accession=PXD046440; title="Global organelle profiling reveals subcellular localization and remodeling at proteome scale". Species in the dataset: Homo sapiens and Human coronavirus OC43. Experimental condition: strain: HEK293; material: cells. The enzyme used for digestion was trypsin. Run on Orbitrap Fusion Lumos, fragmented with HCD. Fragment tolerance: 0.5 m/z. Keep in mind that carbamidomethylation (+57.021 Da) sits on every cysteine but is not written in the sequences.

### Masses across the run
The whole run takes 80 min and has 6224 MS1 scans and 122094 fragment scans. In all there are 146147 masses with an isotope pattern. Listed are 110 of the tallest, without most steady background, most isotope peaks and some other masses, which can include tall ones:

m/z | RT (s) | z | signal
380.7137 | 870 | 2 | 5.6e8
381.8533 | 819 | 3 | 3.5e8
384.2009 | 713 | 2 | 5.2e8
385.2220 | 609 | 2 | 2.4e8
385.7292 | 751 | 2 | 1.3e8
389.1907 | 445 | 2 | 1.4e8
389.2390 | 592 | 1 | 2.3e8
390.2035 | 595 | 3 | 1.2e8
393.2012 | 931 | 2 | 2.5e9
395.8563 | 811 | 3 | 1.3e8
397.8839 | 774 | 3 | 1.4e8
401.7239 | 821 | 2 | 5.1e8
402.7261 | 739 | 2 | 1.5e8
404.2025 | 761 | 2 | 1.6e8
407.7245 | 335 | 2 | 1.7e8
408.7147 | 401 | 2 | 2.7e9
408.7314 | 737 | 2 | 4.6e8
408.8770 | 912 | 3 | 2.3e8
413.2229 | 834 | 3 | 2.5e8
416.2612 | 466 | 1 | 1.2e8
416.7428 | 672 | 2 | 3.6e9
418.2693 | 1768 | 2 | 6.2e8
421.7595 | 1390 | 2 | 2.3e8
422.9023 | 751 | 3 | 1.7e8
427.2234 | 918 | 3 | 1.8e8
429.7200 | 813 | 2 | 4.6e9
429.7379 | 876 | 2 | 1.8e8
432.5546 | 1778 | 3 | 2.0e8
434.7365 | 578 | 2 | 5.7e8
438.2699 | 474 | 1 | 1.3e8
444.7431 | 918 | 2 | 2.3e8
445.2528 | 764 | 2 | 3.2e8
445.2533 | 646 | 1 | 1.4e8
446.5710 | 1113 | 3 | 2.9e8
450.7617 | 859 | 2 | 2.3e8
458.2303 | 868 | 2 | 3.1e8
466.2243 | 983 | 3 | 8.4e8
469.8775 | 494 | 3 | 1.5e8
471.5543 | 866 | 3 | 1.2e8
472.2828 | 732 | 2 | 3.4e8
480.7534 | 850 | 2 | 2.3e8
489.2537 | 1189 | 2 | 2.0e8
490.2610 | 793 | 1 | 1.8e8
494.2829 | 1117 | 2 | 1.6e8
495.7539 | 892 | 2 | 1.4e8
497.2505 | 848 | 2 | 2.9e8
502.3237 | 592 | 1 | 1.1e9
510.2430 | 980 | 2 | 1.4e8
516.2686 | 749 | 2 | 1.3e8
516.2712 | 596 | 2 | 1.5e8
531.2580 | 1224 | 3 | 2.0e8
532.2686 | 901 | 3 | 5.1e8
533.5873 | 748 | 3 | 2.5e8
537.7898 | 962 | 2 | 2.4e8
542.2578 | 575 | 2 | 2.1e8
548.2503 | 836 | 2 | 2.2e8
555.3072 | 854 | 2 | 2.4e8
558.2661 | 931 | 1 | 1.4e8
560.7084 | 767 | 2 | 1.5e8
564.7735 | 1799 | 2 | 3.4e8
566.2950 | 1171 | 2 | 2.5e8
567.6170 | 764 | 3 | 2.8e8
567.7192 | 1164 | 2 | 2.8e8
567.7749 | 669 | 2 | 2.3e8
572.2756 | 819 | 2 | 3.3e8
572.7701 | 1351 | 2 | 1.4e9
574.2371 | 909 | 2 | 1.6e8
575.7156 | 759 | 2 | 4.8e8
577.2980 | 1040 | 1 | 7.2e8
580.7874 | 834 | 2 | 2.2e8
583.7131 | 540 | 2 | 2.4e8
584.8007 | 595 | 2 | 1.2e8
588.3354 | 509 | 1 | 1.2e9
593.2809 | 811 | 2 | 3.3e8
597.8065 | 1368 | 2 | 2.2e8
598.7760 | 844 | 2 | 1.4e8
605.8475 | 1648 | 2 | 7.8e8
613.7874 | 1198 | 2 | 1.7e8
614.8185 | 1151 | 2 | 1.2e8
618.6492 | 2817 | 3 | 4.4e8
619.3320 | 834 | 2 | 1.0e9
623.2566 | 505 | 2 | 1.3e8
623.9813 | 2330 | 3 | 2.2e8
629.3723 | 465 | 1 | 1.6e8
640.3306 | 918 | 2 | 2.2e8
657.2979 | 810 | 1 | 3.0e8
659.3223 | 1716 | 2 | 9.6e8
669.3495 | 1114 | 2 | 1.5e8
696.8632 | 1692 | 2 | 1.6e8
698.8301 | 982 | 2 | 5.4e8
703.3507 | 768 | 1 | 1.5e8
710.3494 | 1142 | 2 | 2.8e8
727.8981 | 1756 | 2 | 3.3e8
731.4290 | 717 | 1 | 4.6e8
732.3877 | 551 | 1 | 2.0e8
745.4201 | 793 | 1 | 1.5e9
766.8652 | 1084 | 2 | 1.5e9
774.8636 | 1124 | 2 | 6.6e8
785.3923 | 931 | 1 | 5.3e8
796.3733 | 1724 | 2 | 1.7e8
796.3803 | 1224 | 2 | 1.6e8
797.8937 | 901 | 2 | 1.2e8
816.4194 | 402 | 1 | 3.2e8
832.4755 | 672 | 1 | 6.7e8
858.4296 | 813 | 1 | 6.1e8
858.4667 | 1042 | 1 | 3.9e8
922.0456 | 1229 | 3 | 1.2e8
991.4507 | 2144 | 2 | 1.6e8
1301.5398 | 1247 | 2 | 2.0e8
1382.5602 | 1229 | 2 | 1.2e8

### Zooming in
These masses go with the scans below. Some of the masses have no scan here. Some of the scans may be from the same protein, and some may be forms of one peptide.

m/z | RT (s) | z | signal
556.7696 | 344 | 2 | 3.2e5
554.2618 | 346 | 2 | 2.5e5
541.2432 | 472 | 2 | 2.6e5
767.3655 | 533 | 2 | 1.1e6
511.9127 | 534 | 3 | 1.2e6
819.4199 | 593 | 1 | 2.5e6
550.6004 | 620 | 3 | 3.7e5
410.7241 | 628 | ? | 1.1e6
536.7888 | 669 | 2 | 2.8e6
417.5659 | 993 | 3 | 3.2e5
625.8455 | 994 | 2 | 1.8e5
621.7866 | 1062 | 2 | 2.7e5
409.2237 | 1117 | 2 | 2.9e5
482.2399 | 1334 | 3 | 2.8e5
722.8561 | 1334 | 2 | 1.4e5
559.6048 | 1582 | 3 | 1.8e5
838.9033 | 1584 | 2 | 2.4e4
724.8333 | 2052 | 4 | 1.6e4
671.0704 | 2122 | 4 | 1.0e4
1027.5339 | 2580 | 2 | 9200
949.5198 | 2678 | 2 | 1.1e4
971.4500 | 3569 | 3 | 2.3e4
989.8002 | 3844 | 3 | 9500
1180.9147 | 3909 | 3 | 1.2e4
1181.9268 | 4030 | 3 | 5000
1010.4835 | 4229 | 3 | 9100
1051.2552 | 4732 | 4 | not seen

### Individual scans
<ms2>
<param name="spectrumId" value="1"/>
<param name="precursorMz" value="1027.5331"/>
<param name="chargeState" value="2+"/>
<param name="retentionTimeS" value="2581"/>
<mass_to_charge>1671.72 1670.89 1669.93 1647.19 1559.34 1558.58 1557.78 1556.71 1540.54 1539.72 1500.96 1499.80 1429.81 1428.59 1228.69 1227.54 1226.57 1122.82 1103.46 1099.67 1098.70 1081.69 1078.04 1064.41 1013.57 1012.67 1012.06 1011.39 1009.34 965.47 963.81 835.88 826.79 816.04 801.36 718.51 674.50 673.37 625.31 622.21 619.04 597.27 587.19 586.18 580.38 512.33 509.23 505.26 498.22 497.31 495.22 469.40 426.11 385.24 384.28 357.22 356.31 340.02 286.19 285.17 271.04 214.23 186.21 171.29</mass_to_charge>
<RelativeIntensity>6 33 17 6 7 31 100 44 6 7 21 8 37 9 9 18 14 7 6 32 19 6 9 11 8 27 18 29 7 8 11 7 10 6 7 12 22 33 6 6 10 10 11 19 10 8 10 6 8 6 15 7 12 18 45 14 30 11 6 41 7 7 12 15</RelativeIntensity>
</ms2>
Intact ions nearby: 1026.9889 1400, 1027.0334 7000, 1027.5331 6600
Assignment: GLNVIGASDQSPLQSPSNLR at M+1, 45% or GLNVIGASDQ(+0.98)SPLQSPSNLR, 35%
Peak annotations for the leading candidate: 171.29 (b2) | 271.04 (y2-NH3) | 285.17 (b3) | 356.31 (a4) | 384.28 (b4) | 469.40 (a5) | 497.31 (b5) | 586.18 (y5) | 597.27 (a7) | 625.31 (b7) | 673.37 (y6) | 801.36 (y7) | 1011.39 (y9) | 1081.69 (y10-NH3) | 1098.70 (y10) | 1226.57 (y11) | 1428.59 (y13) | 1499.80 (y14) | 1539.72 (y15-NH3) | 1540.54 (y15-NH3 iso1) | 1556.71 (y15) | 1669.93 (y16)

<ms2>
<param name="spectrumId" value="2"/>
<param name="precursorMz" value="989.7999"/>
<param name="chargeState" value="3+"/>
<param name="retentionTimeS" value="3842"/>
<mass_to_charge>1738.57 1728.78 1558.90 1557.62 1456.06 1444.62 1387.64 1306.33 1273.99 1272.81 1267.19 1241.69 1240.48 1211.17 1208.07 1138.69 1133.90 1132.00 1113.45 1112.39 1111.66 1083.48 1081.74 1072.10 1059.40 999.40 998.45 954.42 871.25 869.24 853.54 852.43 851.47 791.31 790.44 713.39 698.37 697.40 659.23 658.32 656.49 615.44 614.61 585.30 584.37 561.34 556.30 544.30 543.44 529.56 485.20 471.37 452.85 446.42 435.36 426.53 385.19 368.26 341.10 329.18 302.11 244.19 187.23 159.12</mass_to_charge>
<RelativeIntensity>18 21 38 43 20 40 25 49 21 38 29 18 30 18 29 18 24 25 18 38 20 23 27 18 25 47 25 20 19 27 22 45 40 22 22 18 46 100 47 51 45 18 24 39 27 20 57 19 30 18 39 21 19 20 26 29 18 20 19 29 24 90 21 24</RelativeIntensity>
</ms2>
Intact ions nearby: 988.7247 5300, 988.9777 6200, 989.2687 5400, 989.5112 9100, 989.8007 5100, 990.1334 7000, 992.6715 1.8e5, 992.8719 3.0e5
Assignment: HFADLLPGFLQ(+0.98)AVNDSCYQNDDSVLK, 55% or HFADLLPGFLQAVNDSCYQNDDSVLK at M+1, 15%
Peak annotations for the leading candidate: 426.53 (b8^2) | 446.42 (y4) | 471.37 (b4) | 543.44 (y5-H2O) | 556.30 (b10^2 or a5) | 561.34 (y5) | 584.37 (b5) | 656.49 (b12^2) | 658.32 (y6-H2O) | 697.40 (b6) | 698.37 (b6 iso1) | 790.44 (y7) | 851.47 (b8) | 998.45 (b9) | 1059.40 (y18^2) | 1111.66 (b10) | 1557.62 (y13)

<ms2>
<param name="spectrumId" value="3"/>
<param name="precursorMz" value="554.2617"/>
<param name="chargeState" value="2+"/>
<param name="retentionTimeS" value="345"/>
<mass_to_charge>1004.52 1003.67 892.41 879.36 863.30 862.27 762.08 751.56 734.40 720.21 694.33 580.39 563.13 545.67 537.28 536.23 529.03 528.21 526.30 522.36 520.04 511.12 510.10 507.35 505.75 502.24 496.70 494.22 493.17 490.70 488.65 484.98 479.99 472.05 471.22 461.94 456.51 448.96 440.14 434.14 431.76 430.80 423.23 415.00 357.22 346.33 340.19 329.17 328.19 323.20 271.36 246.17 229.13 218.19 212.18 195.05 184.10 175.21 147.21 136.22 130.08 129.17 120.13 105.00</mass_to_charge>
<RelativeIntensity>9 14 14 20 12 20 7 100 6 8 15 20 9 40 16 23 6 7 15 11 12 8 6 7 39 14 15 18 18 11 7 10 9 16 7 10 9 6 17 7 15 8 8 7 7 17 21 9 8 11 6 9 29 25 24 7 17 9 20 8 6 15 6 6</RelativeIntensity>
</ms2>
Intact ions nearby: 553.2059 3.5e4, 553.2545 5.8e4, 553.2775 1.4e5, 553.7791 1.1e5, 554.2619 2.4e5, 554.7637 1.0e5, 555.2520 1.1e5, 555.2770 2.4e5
Assignment: NNQGNSFQAK, 99%
Peak annotations: 120.13 (Imm-F) | 129.17 (y1-H2O) | 147.21 (y1) | 212.18 (b2-NH3) | 218.19 (y2) | 229.13 (b2) | 328.19 (y3-H2O) | 329.17 (a3) | 340.19 (b3-NH3) | 346.33 (y3) | 357.22 (b3) | 493.17 (y4) | 510.10 (b5-H2O) | 511.12 (b5-NH3) | 528.21 (b5) | 545.67 (parent-H2O^2) | 580.39 (y5) | 694.33 (y6) | 751.56 (y7) | 879.36 (y8)

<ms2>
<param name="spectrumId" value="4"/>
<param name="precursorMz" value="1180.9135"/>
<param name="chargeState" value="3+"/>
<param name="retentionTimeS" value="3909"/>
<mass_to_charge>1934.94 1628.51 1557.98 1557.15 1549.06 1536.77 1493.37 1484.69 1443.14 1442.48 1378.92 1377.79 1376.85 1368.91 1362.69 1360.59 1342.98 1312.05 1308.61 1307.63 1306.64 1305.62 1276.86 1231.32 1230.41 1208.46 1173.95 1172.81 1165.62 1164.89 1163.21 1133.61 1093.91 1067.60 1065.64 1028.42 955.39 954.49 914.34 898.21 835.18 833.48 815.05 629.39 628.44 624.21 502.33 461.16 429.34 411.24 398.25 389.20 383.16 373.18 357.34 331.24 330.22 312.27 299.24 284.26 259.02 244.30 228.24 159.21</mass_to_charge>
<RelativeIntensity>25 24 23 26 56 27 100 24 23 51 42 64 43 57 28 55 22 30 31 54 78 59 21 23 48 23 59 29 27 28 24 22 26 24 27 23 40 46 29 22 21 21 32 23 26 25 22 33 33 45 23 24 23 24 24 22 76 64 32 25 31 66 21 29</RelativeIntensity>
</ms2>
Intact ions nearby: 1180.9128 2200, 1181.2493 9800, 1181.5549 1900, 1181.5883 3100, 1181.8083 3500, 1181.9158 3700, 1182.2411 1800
Assignment: EEAVQTFNYLCDLIESN(+0.98)HPIVLGPNNTNLPK, 45% or EEAVQTFNYLCDLIESNHPIVLGPNNTN(+0.98)LPK, 20% or EEAVQTFNYLCDLIESNHPIVLGPNN(+0.98)TNLPK, 10% or EEAVQTFNYLCDLIESNHPIVLGPN(+0.98)NTNLPK, 10%
Peak annotations for the leading candidate: 244.30 (y2) | 259.02 (b2) | 312.27 (b3-H2O) | 330.22 (b3) | 357.34 (y3) | 411.24 (b4-H2O) | 429.34 (b4) | 815.05 (y15^2) | 954.49 (y9) | 1067.60 (y10) | 1093.91 (y20^2) | 1164.89 (y21-H2O^2) | 1173.95 (y21^2) | 1230.41 (y22^2) | 1312.05 (y23^2) | 1368.91 (y24^2) | 1376.85 (y13) | 1442.48 (y25^2) | 1557.15 (y27^2)

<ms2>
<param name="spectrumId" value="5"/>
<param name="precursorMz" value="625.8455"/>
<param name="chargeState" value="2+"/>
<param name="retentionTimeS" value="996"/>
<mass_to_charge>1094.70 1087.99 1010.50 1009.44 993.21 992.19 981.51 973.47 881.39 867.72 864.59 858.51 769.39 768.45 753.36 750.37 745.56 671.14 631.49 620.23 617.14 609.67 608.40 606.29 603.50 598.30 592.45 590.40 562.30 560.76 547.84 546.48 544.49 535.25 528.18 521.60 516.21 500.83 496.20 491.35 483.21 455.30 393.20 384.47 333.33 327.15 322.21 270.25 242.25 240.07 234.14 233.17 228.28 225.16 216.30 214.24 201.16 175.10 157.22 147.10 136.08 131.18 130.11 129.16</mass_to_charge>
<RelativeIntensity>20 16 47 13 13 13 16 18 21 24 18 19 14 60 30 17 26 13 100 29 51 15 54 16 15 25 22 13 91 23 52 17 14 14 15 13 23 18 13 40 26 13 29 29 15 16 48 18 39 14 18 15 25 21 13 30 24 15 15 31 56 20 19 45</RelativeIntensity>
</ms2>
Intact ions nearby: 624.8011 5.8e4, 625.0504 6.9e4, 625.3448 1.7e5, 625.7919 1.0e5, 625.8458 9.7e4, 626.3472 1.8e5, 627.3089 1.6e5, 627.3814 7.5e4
Assignment: GVLNVHPAASASK, 99%
Peak annotations: 129.16 (a2) | 147.10 (y1) | 157.22 (b2) | 234.14 (y2) | 242.25 (a3) | 270.25 (b3) | 455.30 (a5) | 483.21 (b5) | 491.35 (y10^2) | 547.84 (y11^2) | 617.14 (parent-H2O^2) | 620.23 (b6) | 631.49 (y7) | 768.45 (y8) | 769.39 (y8 iso1) | 867.72 (y9) | 981.51 (y10) | 1094.70 (y11)

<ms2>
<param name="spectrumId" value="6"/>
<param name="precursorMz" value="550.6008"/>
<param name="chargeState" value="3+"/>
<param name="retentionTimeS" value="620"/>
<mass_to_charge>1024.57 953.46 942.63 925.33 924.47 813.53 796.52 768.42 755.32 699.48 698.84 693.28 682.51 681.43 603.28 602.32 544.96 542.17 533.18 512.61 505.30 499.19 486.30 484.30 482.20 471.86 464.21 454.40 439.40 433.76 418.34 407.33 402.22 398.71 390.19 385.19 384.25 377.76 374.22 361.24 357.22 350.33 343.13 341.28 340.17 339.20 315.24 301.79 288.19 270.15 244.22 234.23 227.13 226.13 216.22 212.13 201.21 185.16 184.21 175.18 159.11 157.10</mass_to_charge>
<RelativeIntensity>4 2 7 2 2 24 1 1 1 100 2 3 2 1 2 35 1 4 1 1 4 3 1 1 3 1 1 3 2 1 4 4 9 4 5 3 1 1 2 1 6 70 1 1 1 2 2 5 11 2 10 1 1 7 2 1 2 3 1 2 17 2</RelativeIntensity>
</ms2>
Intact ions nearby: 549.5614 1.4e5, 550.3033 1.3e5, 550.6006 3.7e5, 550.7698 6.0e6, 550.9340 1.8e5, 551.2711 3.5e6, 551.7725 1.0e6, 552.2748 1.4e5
Assignment: ASWEQPADGPELPPR, 55%
Peak annotations: 157.10 (y1-H2O) | 185.16 (y3^2) | 350.33 (b6^2) | 374.22 (y7-H2O^2) | 482.20 (y4) | 602.32 (b5) | 603.28 (b5 iso1) | 699.48 (b6) | 942.63 (b9)

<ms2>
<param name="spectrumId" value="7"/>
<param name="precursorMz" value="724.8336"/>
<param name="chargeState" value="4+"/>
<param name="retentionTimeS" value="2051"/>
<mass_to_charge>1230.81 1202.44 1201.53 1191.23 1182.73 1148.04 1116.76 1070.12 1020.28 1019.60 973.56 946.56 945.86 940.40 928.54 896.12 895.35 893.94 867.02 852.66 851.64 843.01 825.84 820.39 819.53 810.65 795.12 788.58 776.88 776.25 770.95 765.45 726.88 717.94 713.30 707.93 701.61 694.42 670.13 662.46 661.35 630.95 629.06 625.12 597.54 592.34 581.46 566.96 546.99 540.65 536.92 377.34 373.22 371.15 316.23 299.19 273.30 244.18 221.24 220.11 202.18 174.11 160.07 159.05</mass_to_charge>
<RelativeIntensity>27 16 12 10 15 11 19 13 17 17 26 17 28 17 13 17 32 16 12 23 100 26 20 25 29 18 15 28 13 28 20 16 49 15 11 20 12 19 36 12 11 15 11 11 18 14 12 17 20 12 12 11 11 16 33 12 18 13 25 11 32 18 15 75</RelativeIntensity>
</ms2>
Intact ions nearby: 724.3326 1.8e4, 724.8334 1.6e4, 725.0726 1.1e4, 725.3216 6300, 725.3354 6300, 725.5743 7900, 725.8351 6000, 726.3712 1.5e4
Assignment: unknown

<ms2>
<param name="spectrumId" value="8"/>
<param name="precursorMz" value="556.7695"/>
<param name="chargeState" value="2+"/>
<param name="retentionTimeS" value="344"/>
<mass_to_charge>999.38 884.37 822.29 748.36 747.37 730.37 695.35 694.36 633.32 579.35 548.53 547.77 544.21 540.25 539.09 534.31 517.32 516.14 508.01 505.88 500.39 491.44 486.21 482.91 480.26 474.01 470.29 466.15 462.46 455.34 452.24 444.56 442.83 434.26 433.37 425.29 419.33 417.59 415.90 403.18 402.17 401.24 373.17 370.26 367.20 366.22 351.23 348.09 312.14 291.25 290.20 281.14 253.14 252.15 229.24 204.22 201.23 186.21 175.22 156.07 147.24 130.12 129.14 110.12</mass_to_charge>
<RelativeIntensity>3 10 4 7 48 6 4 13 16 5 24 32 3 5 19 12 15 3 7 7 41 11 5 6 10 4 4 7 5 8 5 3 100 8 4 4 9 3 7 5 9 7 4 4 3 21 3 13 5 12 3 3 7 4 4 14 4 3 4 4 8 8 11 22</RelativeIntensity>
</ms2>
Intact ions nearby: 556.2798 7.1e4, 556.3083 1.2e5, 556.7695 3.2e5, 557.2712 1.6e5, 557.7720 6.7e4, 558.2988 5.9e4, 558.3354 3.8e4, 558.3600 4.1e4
Assignment: LDHNVDQSGK, 99%
Peak annotations: 110.12 (Imm-H) | 129.14 (y1-H2O) | 147.24 (y1) | 186.21 (y2-H2O) | 201.23 (a2) | 204.22 (y2) | 229.24 (b2) | 291.25 (y3) | 348.09 (b3-H2O or b6^2) | 366.22 (b3) | 367.20 (b3 iso1) | 401.24 (y4-H2O) | 402.17 (y4-NH3) | 419.33 (y4) | 442.83 (y8^2) | 452.24 (a4) | 480.26 (b4) | 491.44 (y9-H2O^2) | 500.39 (y9^2) | 517.32 (y5-NH3) | 534.31 (y5) | 547.77 (parent-H2O^2) | 579.35 (b5) | 633.32 (y6) | 694.36 (b6) | 695.35 (b6 iso1) | 730.37 (y7-NH3) | 747.37 (y7) | 748.36 (y7 iso1) | 822.29 (b7) | 884.37 (y8)

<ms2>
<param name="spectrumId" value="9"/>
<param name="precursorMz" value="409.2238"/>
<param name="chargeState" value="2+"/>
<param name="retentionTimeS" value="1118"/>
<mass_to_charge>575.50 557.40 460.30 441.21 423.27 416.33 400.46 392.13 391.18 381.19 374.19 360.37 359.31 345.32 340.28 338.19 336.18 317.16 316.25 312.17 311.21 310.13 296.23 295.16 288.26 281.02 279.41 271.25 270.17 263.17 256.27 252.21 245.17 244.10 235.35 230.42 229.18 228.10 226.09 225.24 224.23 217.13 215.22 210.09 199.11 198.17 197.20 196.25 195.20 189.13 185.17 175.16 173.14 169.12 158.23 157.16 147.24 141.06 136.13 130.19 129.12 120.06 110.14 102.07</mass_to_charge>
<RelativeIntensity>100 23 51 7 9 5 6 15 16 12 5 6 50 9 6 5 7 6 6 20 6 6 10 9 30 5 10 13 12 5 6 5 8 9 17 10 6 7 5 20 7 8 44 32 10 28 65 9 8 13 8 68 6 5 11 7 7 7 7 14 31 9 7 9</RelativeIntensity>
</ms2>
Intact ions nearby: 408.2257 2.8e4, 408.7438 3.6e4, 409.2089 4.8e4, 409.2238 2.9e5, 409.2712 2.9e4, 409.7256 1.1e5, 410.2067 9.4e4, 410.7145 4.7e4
Assignment: ELDTAIR, 98%
Peak annotations: 102.07 (a1) | 157.16 (y1-H2O) | 175.16 (y1) | 215.22 (a2) | 225.24 (b2-H2O) | 270.17 (y2-H2O) | 271.25 (y2-NH3) | 288.26 (y2) | 340.28 (b3-H2O) | 359.31 (y3) | 360.37 (y3 iso1) | 441.21 (b4-H2O) | 460.30 (y4) | 557.40 (y5-H2O) | 575.50 (y5)

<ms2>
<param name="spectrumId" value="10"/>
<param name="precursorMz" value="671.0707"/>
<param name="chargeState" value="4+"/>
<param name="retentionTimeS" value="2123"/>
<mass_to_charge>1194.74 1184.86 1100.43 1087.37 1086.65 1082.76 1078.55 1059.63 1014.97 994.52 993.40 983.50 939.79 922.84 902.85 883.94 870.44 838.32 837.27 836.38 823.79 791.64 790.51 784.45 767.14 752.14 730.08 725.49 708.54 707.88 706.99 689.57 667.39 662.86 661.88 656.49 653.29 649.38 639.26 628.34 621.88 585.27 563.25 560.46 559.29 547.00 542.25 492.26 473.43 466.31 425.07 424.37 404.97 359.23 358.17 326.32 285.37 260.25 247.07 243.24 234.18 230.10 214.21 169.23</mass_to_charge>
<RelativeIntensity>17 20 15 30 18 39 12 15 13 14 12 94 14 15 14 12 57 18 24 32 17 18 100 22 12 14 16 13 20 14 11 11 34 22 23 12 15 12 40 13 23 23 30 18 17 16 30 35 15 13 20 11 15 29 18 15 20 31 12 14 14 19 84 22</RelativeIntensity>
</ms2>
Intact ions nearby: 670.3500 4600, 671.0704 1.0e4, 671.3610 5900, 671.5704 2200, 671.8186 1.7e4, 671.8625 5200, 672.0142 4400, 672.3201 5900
Assignment: AAAVPVEFQEHHLSEVQNMASEEK at M+1, 35%
Peak annotations: 214.21 (b3) | 404.97 (y7^2 or y3) | 492.26 (y4) | 563.25 (y5) | 823.79 (b15^2) | 870.44 (y23^3) | 1059.63 (b19^2) | 1184.86 (y20^2)

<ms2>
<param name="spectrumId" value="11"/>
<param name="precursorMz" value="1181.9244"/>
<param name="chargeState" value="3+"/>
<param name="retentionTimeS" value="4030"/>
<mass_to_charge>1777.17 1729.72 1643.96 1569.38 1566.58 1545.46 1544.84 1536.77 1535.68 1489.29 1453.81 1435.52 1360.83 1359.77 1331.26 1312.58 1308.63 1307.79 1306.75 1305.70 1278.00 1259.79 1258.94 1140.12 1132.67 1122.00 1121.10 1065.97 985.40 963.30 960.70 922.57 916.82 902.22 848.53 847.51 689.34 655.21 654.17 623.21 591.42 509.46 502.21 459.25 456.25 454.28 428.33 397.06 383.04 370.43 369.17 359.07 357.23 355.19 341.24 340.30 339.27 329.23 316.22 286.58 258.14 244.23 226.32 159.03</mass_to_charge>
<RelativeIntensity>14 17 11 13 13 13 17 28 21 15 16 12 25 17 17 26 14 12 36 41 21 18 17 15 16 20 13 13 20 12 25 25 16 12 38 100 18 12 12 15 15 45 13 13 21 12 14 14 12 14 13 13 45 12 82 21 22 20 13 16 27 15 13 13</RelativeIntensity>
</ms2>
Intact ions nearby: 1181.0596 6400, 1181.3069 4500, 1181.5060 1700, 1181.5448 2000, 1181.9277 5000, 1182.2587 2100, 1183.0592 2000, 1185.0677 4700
Assignment: AGEVVPPAMYQFSQYVCQQTGLQ(+0.98)IPQLPAPPK, 45% or AGEVVPPAMYQFSQYVCQQ(+0.98)TGLQIPQLPAPPK, 20% or AGEVVPPAMYQFSQYVCQ(+0.98)QTGLQIPQLPAPPK, 10%
Peak annotations for the leading candidate: 244.23 (y2) | 258.14 (b3) | 329.23 (a4) | 339.27 (b4-H2O) | 341.24 (y3) | 357.23 (b4) | 428.33 (a5) | 456.25 (b5) | 509.46 (y5) | 689.34 (b13^2) | 847.51 (y8) | 848.53 (y8 iso1) | 960.70 (y9) | 1259.79 (y12) | 1359.77 (b13-H2O) | 1360.83 (y13) | 1544.84 (y27^2) | 1643.96 (y29^2)

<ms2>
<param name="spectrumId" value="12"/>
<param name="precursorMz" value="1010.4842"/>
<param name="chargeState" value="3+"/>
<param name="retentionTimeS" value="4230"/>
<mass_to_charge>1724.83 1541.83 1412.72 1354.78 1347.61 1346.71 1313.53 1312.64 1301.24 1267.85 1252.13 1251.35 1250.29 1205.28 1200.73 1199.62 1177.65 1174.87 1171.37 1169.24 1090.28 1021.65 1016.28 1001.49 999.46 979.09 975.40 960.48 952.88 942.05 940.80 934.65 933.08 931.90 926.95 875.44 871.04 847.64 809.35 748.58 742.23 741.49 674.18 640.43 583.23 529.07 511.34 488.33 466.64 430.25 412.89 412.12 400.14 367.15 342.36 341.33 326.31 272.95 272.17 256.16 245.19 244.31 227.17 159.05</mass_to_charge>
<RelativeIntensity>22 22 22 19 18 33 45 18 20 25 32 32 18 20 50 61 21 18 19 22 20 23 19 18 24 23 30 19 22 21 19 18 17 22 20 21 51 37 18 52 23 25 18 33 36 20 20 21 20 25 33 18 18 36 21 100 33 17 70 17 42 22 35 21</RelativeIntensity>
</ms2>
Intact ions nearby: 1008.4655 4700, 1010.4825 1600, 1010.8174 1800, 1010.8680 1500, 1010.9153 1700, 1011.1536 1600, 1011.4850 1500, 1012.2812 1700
Assignment: EDANVFASAMMHALEVLNSQ(+0.98)ETGPTLPR, 70% or EDANVFASAMMHALEVLN(+0.98)SQETGPTLPR, 5%
Peak annotations for the leading candidate: 227.17 (b2-H2O) | 245.19 (b2) | 272.17 (y2) | 367.15 (y3-H2O) | 412.12 (b4-H2O) | 430.25 (b4) | 511.34 (b5-H2O) | 529.07 (b5) | 583.23 (y5) | 640.43 (y6) | 741.49 (y7) | 809.35 (b15^2) | 931.90 (y17^2) | 999.46 (y9) | 1016.28 (b19^2) | 1177.65 (y22^2) | 1251.35 (y23^2) | 1313.53 (y12) | 1412.72 (y13) | 1541.83 (y14)

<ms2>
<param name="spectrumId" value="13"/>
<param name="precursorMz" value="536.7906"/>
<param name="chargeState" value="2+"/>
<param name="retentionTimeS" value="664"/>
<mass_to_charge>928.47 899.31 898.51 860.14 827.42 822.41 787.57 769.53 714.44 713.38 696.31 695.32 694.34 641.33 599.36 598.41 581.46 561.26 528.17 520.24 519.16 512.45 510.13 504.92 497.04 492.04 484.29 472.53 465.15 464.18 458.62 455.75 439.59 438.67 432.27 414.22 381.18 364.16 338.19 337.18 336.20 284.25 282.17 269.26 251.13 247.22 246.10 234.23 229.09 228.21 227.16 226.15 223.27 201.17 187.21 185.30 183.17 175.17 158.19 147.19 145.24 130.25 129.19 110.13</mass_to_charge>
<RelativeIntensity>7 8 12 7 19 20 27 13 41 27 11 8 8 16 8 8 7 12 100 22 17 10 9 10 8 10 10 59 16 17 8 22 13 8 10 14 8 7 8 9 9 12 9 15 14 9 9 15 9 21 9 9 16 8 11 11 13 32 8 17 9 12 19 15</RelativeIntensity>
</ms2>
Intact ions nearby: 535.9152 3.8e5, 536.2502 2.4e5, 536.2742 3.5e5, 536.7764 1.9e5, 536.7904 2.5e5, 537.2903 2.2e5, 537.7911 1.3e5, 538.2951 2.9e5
Assignment: ERILEQER, 80%
Peak annotations: 158.19 (y1-NH3) | 175.17 (y1) | 269.26 (b2-NH3) | 381.18 (b3-H2O) | 414.22 (y3-H2O) | 432.27 (y3) | 472.53 (y7^2) | 512.45 (b4) | 528.17 (parent-H2O^2) | 561.26 (y4) | 641.33 (b5) | 769.53 (b6) | 787.57 (y6) | 898.51 (b7) | 899.31 (b7 iso1)

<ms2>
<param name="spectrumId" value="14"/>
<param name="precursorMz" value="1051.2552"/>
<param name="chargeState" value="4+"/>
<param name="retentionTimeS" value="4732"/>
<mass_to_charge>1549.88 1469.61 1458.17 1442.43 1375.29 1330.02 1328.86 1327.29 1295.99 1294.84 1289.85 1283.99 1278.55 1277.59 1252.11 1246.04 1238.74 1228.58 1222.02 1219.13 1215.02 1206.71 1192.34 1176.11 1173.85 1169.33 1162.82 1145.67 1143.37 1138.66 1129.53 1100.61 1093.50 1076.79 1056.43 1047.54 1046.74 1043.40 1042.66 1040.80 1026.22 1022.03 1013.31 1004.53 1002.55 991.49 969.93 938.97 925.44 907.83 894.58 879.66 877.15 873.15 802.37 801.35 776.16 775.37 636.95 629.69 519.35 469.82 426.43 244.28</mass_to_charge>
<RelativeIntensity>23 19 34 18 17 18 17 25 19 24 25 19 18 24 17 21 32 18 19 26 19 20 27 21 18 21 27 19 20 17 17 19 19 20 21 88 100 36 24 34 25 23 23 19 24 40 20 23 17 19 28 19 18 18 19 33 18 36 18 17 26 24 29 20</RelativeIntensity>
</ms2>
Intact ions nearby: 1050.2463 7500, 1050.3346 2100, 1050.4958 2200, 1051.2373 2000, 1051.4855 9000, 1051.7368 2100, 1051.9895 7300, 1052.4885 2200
Assignment: none found

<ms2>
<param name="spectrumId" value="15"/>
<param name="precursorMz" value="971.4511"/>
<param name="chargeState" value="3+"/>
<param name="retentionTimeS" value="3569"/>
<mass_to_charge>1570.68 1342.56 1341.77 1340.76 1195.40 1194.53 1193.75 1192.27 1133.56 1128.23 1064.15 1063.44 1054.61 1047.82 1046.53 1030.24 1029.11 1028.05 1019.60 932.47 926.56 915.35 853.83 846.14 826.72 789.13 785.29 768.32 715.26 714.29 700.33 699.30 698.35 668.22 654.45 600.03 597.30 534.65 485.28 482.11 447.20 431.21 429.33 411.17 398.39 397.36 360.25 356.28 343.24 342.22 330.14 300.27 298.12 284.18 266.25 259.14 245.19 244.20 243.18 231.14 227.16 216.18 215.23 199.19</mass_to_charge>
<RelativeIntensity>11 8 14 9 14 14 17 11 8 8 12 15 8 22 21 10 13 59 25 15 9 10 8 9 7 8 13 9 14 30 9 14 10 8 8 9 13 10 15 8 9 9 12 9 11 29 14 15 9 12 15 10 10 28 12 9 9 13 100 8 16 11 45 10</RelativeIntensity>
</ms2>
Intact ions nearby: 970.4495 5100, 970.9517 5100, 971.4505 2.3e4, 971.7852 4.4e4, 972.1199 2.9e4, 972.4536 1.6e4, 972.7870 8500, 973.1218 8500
Assignment: IEVSTEEAPEEENDFFNSFTTVLHK, 99%
Peak annotations: 199.19 (y3^2) | 215.23 (a2) | 243.18 (b2) | 284.18 (y2) | 342.22 (b3) | 397.36 (y3) | 398.39 (y3 iso1) | 411.17 (b4-H2O) | 429.33 (b4) | 597.30 (y5) | 698.35 (y6) | 785.29 (y13^2) | 789.13 (y20-H2O^3) | 932.47 (y8) | 1046.53 (y9) | 1063.44 (y18^2) | 1192.27 (y20^2) | 1193.75 (y10) | 1340.76 (y11)

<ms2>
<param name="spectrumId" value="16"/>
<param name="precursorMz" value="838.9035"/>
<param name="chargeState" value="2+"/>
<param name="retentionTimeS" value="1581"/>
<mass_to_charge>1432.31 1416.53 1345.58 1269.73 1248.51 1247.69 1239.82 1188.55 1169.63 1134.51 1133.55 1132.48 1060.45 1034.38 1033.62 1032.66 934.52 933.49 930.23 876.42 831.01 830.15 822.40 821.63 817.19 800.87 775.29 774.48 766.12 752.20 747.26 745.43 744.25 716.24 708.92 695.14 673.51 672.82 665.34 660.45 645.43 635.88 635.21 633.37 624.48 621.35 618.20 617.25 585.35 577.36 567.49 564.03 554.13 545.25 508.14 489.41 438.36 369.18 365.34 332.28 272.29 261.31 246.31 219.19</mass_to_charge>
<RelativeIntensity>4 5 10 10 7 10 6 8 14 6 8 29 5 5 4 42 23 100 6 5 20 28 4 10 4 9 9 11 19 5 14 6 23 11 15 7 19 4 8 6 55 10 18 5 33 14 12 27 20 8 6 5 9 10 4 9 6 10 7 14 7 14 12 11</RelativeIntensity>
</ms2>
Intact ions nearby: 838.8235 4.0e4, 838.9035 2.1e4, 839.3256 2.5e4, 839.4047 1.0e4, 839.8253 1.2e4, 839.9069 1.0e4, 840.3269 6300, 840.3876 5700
Assignment: RDFSAPTLEDHFNK, 99%
Peak annotations: 261.31 (y2) | 272.29 (b2) | 545.25 (y4) | 577.36 (b5) | 660.45 (y5) | 708.92 (b12^2) | 766.12 (b13^2) | 830.15 (parent-H2O^2) | 1132.48 (b10) | 1133.55 (b10 iso1) | 1269.73 (b11) | 1416.53 (b12)

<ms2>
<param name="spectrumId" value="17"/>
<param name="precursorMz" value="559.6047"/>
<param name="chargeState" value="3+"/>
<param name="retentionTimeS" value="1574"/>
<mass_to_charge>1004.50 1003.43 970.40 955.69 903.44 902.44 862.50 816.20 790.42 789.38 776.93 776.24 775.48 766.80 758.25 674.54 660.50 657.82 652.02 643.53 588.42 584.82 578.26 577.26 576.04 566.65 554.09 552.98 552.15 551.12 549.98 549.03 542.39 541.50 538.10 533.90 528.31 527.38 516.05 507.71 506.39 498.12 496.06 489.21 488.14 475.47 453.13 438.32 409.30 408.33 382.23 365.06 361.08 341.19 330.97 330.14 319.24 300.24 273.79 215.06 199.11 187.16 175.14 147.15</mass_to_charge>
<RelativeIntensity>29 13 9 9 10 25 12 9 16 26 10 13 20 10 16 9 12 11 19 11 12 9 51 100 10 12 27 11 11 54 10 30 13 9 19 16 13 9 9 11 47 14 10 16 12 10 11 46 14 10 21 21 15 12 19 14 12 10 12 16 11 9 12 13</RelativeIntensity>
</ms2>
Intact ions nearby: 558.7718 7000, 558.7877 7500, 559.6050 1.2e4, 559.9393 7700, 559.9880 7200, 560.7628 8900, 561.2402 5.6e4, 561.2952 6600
Assignment: RDFSAPTLEDHFNK, 99%
Peak annotations: 147.15 (y1) | 408.33 (y3) | 489.21 (b4-NH3) | 506.39 (b4) | 528.31 (y4-NH3) | 551.12 (y9^2) | 577.26 (b5) | 578.26 (b5 iso1) | 775.48 (b7) | 789.38 (y6) | 790.42 (y6 iso1) | 902.44 (y7) | 903.44 (y7 iso1) | 1003.43 (y8)

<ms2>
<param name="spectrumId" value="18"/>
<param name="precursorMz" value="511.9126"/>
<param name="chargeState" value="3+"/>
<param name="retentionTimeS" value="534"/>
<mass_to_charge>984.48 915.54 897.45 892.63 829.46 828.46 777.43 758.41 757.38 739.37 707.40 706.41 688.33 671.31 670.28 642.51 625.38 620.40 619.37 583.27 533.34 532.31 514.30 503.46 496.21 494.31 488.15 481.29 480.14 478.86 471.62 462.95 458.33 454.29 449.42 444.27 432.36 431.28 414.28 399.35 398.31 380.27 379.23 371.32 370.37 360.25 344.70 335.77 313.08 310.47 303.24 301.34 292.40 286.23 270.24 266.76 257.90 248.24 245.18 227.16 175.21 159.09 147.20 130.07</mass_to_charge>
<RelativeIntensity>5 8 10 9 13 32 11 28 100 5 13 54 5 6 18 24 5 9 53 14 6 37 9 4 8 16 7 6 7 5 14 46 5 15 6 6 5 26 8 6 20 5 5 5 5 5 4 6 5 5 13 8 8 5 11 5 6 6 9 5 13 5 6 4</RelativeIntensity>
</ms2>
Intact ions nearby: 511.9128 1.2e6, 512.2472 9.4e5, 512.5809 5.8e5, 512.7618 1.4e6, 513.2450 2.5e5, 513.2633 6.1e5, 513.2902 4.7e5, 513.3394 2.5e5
Assignment: RLQDEDASSTQQR, 99%
Peak annotations: 175.21 (y1) | 266.76 (y4^2) | 270.24 (b2) | 286.23 (y2-NH3) | 303.24 (y2) | 379.23 (b6^2) | 398.31 (b3) | 399.35 (b3 iso1) | 414.28 (y3-NH3) | 431.28 (y3) | 432.36 (y3 iso1) | 458.33 (b8^2) | 514.30 (y4-H2O) | 532.31 (y4) | 533.34 (y4 iso1) | 619.37 (y5) | 620.40 (y5 iso1) | 625.38 (b5-NH3) | 642.51 (b5) | 706.41 (y6) | 707.40 (y6 iso1) | 739.37 (b6-H2O) | 757.38 (b6) | 758.41 (b6 iso1) | 777.43 (y7) | 828.46 (b7) | 829.46 (b7 iso1) | 897.45 (b8-H2O) | 915.54 (b8) | 984.48 (b9-H2O)

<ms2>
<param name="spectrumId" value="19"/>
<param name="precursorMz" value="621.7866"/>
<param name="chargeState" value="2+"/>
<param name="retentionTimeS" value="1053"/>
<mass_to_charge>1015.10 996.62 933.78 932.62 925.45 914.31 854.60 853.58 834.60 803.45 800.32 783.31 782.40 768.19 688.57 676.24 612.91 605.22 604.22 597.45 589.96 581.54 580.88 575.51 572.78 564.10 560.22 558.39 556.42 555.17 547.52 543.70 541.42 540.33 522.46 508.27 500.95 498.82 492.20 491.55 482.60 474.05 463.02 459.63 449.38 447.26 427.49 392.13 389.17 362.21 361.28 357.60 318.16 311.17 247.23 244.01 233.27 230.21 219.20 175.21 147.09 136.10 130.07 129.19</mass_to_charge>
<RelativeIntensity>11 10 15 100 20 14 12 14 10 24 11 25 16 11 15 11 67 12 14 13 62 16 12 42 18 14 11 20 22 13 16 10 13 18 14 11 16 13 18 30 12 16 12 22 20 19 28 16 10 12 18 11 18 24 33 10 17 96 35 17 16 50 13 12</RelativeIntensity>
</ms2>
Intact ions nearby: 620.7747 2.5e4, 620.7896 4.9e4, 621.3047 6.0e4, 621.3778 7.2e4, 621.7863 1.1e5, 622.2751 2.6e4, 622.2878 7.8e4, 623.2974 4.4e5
Assignment: YM(+15.99)EDIQSNVK, 99%
Peak annotations: 129.19 (y1-H2O) | 147.09 (y1) | 311.17 (b2) | 447.26 (y4) | 540.33 (y9^2) | 555.17 (b4) | 558.39 (y5-NH3) | 575.51 (y5) | 612.91 (parent-H2O^2) | 688.57 (y6) | 803.45 (y7) | 932.62 (y8) | 933.78 (y8 iso1)

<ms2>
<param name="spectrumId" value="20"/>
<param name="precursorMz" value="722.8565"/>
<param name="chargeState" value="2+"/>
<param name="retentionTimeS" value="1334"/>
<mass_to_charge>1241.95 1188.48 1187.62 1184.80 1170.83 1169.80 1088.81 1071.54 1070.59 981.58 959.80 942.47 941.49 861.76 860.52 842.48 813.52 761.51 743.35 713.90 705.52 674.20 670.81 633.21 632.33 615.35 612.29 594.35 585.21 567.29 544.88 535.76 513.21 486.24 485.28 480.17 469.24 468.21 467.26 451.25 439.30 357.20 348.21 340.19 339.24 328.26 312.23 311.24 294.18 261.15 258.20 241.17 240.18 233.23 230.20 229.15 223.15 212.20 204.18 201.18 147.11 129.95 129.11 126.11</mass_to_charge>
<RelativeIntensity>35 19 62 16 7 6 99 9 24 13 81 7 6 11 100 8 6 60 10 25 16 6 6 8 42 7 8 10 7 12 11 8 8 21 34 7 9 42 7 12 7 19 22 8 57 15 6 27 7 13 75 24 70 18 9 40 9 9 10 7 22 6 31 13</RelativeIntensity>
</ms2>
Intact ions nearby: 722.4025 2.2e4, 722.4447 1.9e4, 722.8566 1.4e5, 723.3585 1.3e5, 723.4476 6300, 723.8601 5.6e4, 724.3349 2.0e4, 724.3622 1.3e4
Assignment: EQVEVVEFHSNK, 99%
Peak annotations: 129.11 (y1-H2O) | 147.11 (y1) | 240.18 (b2-H2O) | 258.20 (b2) | 261.15 (y2) | 339.24 (b3-H2O) | 348.21 (y3) | 357.20 (b3) | 467.26 (y4-H2O) | 468.21 (b4-H2O) | 480.17 (y8^2) | 485.28 (y4) | 486.24 (b4) | 535.76 (y9-H2O^2) | 544.88 (y9^2) | 567.29 (b5-H2O) | 594.35 (y10^2) | 615.35 (y5-NH3) | 632.33 (y5) | 633.21 (y5 iso1) | 713.90 (parent-H2O^2) | 743.35 (y6-H2O) | 761.51 (y6) | 813.52 (b7) | 842.48 (y7-H2O) | 860.52 (y7) | 941.49 (y8-H2O) | 1070.59 (y9-H2O) | 1088.81 (y9) | 1187.62 (y10) | 1188.48 (y10 iso1)

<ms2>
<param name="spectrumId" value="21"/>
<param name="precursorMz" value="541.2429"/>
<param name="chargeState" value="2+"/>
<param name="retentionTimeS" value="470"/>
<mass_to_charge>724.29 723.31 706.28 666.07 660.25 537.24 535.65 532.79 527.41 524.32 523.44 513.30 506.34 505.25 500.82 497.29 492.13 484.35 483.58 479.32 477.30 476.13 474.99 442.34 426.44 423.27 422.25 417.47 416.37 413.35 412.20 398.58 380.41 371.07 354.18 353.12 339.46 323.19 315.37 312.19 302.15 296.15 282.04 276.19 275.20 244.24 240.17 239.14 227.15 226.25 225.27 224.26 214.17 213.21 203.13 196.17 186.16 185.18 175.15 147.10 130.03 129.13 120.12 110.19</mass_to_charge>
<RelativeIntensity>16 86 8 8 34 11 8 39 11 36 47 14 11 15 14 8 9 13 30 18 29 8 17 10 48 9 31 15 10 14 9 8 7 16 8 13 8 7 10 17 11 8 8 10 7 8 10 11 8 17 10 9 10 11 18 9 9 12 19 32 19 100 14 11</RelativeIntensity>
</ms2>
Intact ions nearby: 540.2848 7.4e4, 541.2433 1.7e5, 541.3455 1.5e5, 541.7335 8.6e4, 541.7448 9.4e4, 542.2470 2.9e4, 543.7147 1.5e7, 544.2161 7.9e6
Assignment: DDKGEDFQK, 99%
Peak annotations: 120.12 (Imm-F) | 129.13 (y1-H2O) | 147.10 (y1) | 203.13 (a2) | 275.20 (y2) | 416.37 (b4) | 422.25 (y3) | 423.27 (y3 iso1) | 426.44 (y7^2) | 483.58 (y8^2) | 537.24 (y4) | 660.25 (b6) | 723.31 (y6) | 724.29 (y6 iso1)

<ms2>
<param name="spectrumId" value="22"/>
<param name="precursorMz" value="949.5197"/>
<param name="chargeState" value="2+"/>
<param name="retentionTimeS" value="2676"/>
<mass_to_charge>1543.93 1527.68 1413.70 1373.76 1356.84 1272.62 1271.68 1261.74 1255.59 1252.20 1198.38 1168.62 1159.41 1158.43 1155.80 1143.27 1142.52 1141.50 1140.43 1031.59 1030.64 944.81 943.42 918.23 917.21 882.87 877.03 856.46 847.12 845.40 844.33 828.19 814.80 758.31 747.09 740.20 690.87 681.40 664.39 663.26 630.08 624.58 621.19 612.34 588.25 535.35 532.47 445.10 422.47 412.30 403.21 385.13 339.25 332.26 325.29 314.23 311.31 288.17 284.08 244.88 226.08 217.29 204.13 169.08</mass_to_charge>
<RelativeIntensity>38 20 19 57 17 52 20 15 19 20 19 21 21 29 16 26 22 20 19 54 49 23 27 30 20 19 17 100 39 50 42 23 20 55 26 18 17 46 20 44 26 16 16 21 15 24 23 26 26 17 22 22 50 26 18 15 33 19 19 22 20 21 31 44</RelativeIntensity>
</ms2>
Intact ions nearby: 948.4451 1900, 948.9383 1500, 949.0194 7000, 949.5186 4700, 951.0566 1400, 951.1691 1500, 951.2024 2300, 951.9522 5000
Assignment: SVPAGLTLQSVSPQ(+0.98)SLQGK, 95%
Peak annotations: 169.08 (b2-H2O) | 204.13 (y2) | 284.08 (b3) | 314.23 (y3-H2O) | 332.26 (y3) | 412.30 (b5) | 445.10 (y4) | 532.47 (y5) | 758.31 (y7) | 845.40 (y8) | 856.46 (y17^2) | 1031.59 (y10) | 1141.50 (y11-H2O) | 1142.52 (y11-NH3) | 1255.59 (y12-NH3) | 1272.62 (y12) | 1373.76 (y13) | 1543.93 (y15)

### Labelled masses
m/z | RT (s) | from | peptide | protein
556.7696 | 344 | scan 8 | LDHNVDQSGK | R3HDM1
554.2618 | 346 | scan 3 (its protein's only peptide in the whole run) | NNQGNSFQAK | PHF20L1 (rests on one peptide)
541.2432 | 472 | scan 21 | DDKGEDFQK | R3HDM1
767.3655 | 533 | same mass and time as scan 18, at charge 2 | RLQDEDASSTQQR | R3HDM1
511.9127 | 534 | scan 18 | RLQDEDASSTQQR | R3HDM1
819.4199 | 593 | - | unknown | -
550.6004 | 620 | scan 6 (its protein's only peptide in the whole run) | ASWEQPADGPELPPR (uncertain) | ZAR1, if the peptide is right (rests on one peptide)
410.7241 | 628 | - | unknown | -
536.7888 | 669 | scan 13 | ERILEQER (uncertain) | FSAF1, if the peptide is right
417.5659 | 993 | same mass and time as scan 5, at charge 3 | GVLNVHPAASASK | PHF3
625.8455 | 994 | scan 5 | GVLNVHPAASASK | PHF3
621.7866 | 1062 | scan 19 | YM(+15.99)EDIQSNVK | CEP135
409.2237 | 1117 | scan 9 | ELDTAIR | PLEKHA5
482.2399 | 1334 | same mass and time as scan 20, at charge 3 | EQVEVVEFHSNK | FSAF1
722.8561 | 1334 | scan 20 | EQVEVVEFHSNK | FSAF1
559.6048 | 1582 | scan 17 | RDFSAPTLEDHFNK | MFAP1
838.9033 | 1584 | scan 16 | RDFSAPTLEDHFNK | MFAP1
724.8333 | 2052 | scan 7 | unknown | -
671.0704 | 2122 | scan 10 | AAAVPVEFQEHHLSEVQNMASEEK at M+1 (only a guess) | IDH3B, if the peptide is right
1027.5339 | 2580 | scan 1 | GLNVIGASDQSPLQSPSNLR at M+1 (uncertain) | PLEKHA5
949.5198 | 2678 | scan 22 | SVPAGLTLQSVSPQ(+0.98)SLQGK | PLEKHA5
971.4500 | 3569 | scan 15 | IEVSTEEAPEEENDFFNSFTTVLHK | PHF3
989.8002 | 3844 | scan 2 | HFADLLPGFLQ(+0.98)AVNDSCYQNDDSVLK (uncertain) | IPO5, if the peptide is right
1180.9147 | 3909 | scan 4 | EEAVQTFNYLCDLIESN(+0.98)HPIVLGPNNTNLPK (site uncertain) | IPO5
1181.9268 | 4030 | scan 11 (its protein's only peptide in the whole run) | AGEVVPPAMYQFSQYVCQQTGLQ(+0.98)IPQLPAPPK (only a guess) | MICOS13, if the peptide is right (rests on one peptide)
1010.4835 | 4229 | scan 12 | EDANVFASAMMHALEVLNSQ(+0.98)ETGPTLPR (uncertain) | ENAH, if the peptide is right
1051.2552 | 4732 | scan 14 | unknown | -

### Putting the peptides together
- Scans 1, 9 and 22: 3 peptides of Pleckstrin homology domain-containing family A member 5 (PLEKHA5, Q9HAU0). These scans cover residues 596-614, 923-942 and 958-964 of its 1116 residues.
- Scans 5 and 15: 2 peptides of PHD finger protein 3 (PHF3, Q92576). These scans cover residues 909-921 and 1384-1408 of its 2039 residues.
- Scans 8, 18 and 21: 3 peptides of R3H domain-containing protein 1 (R3HDM1, Q15032). These scans cover residues 212-221, 244-252 and 314-326 of its 1099 residues.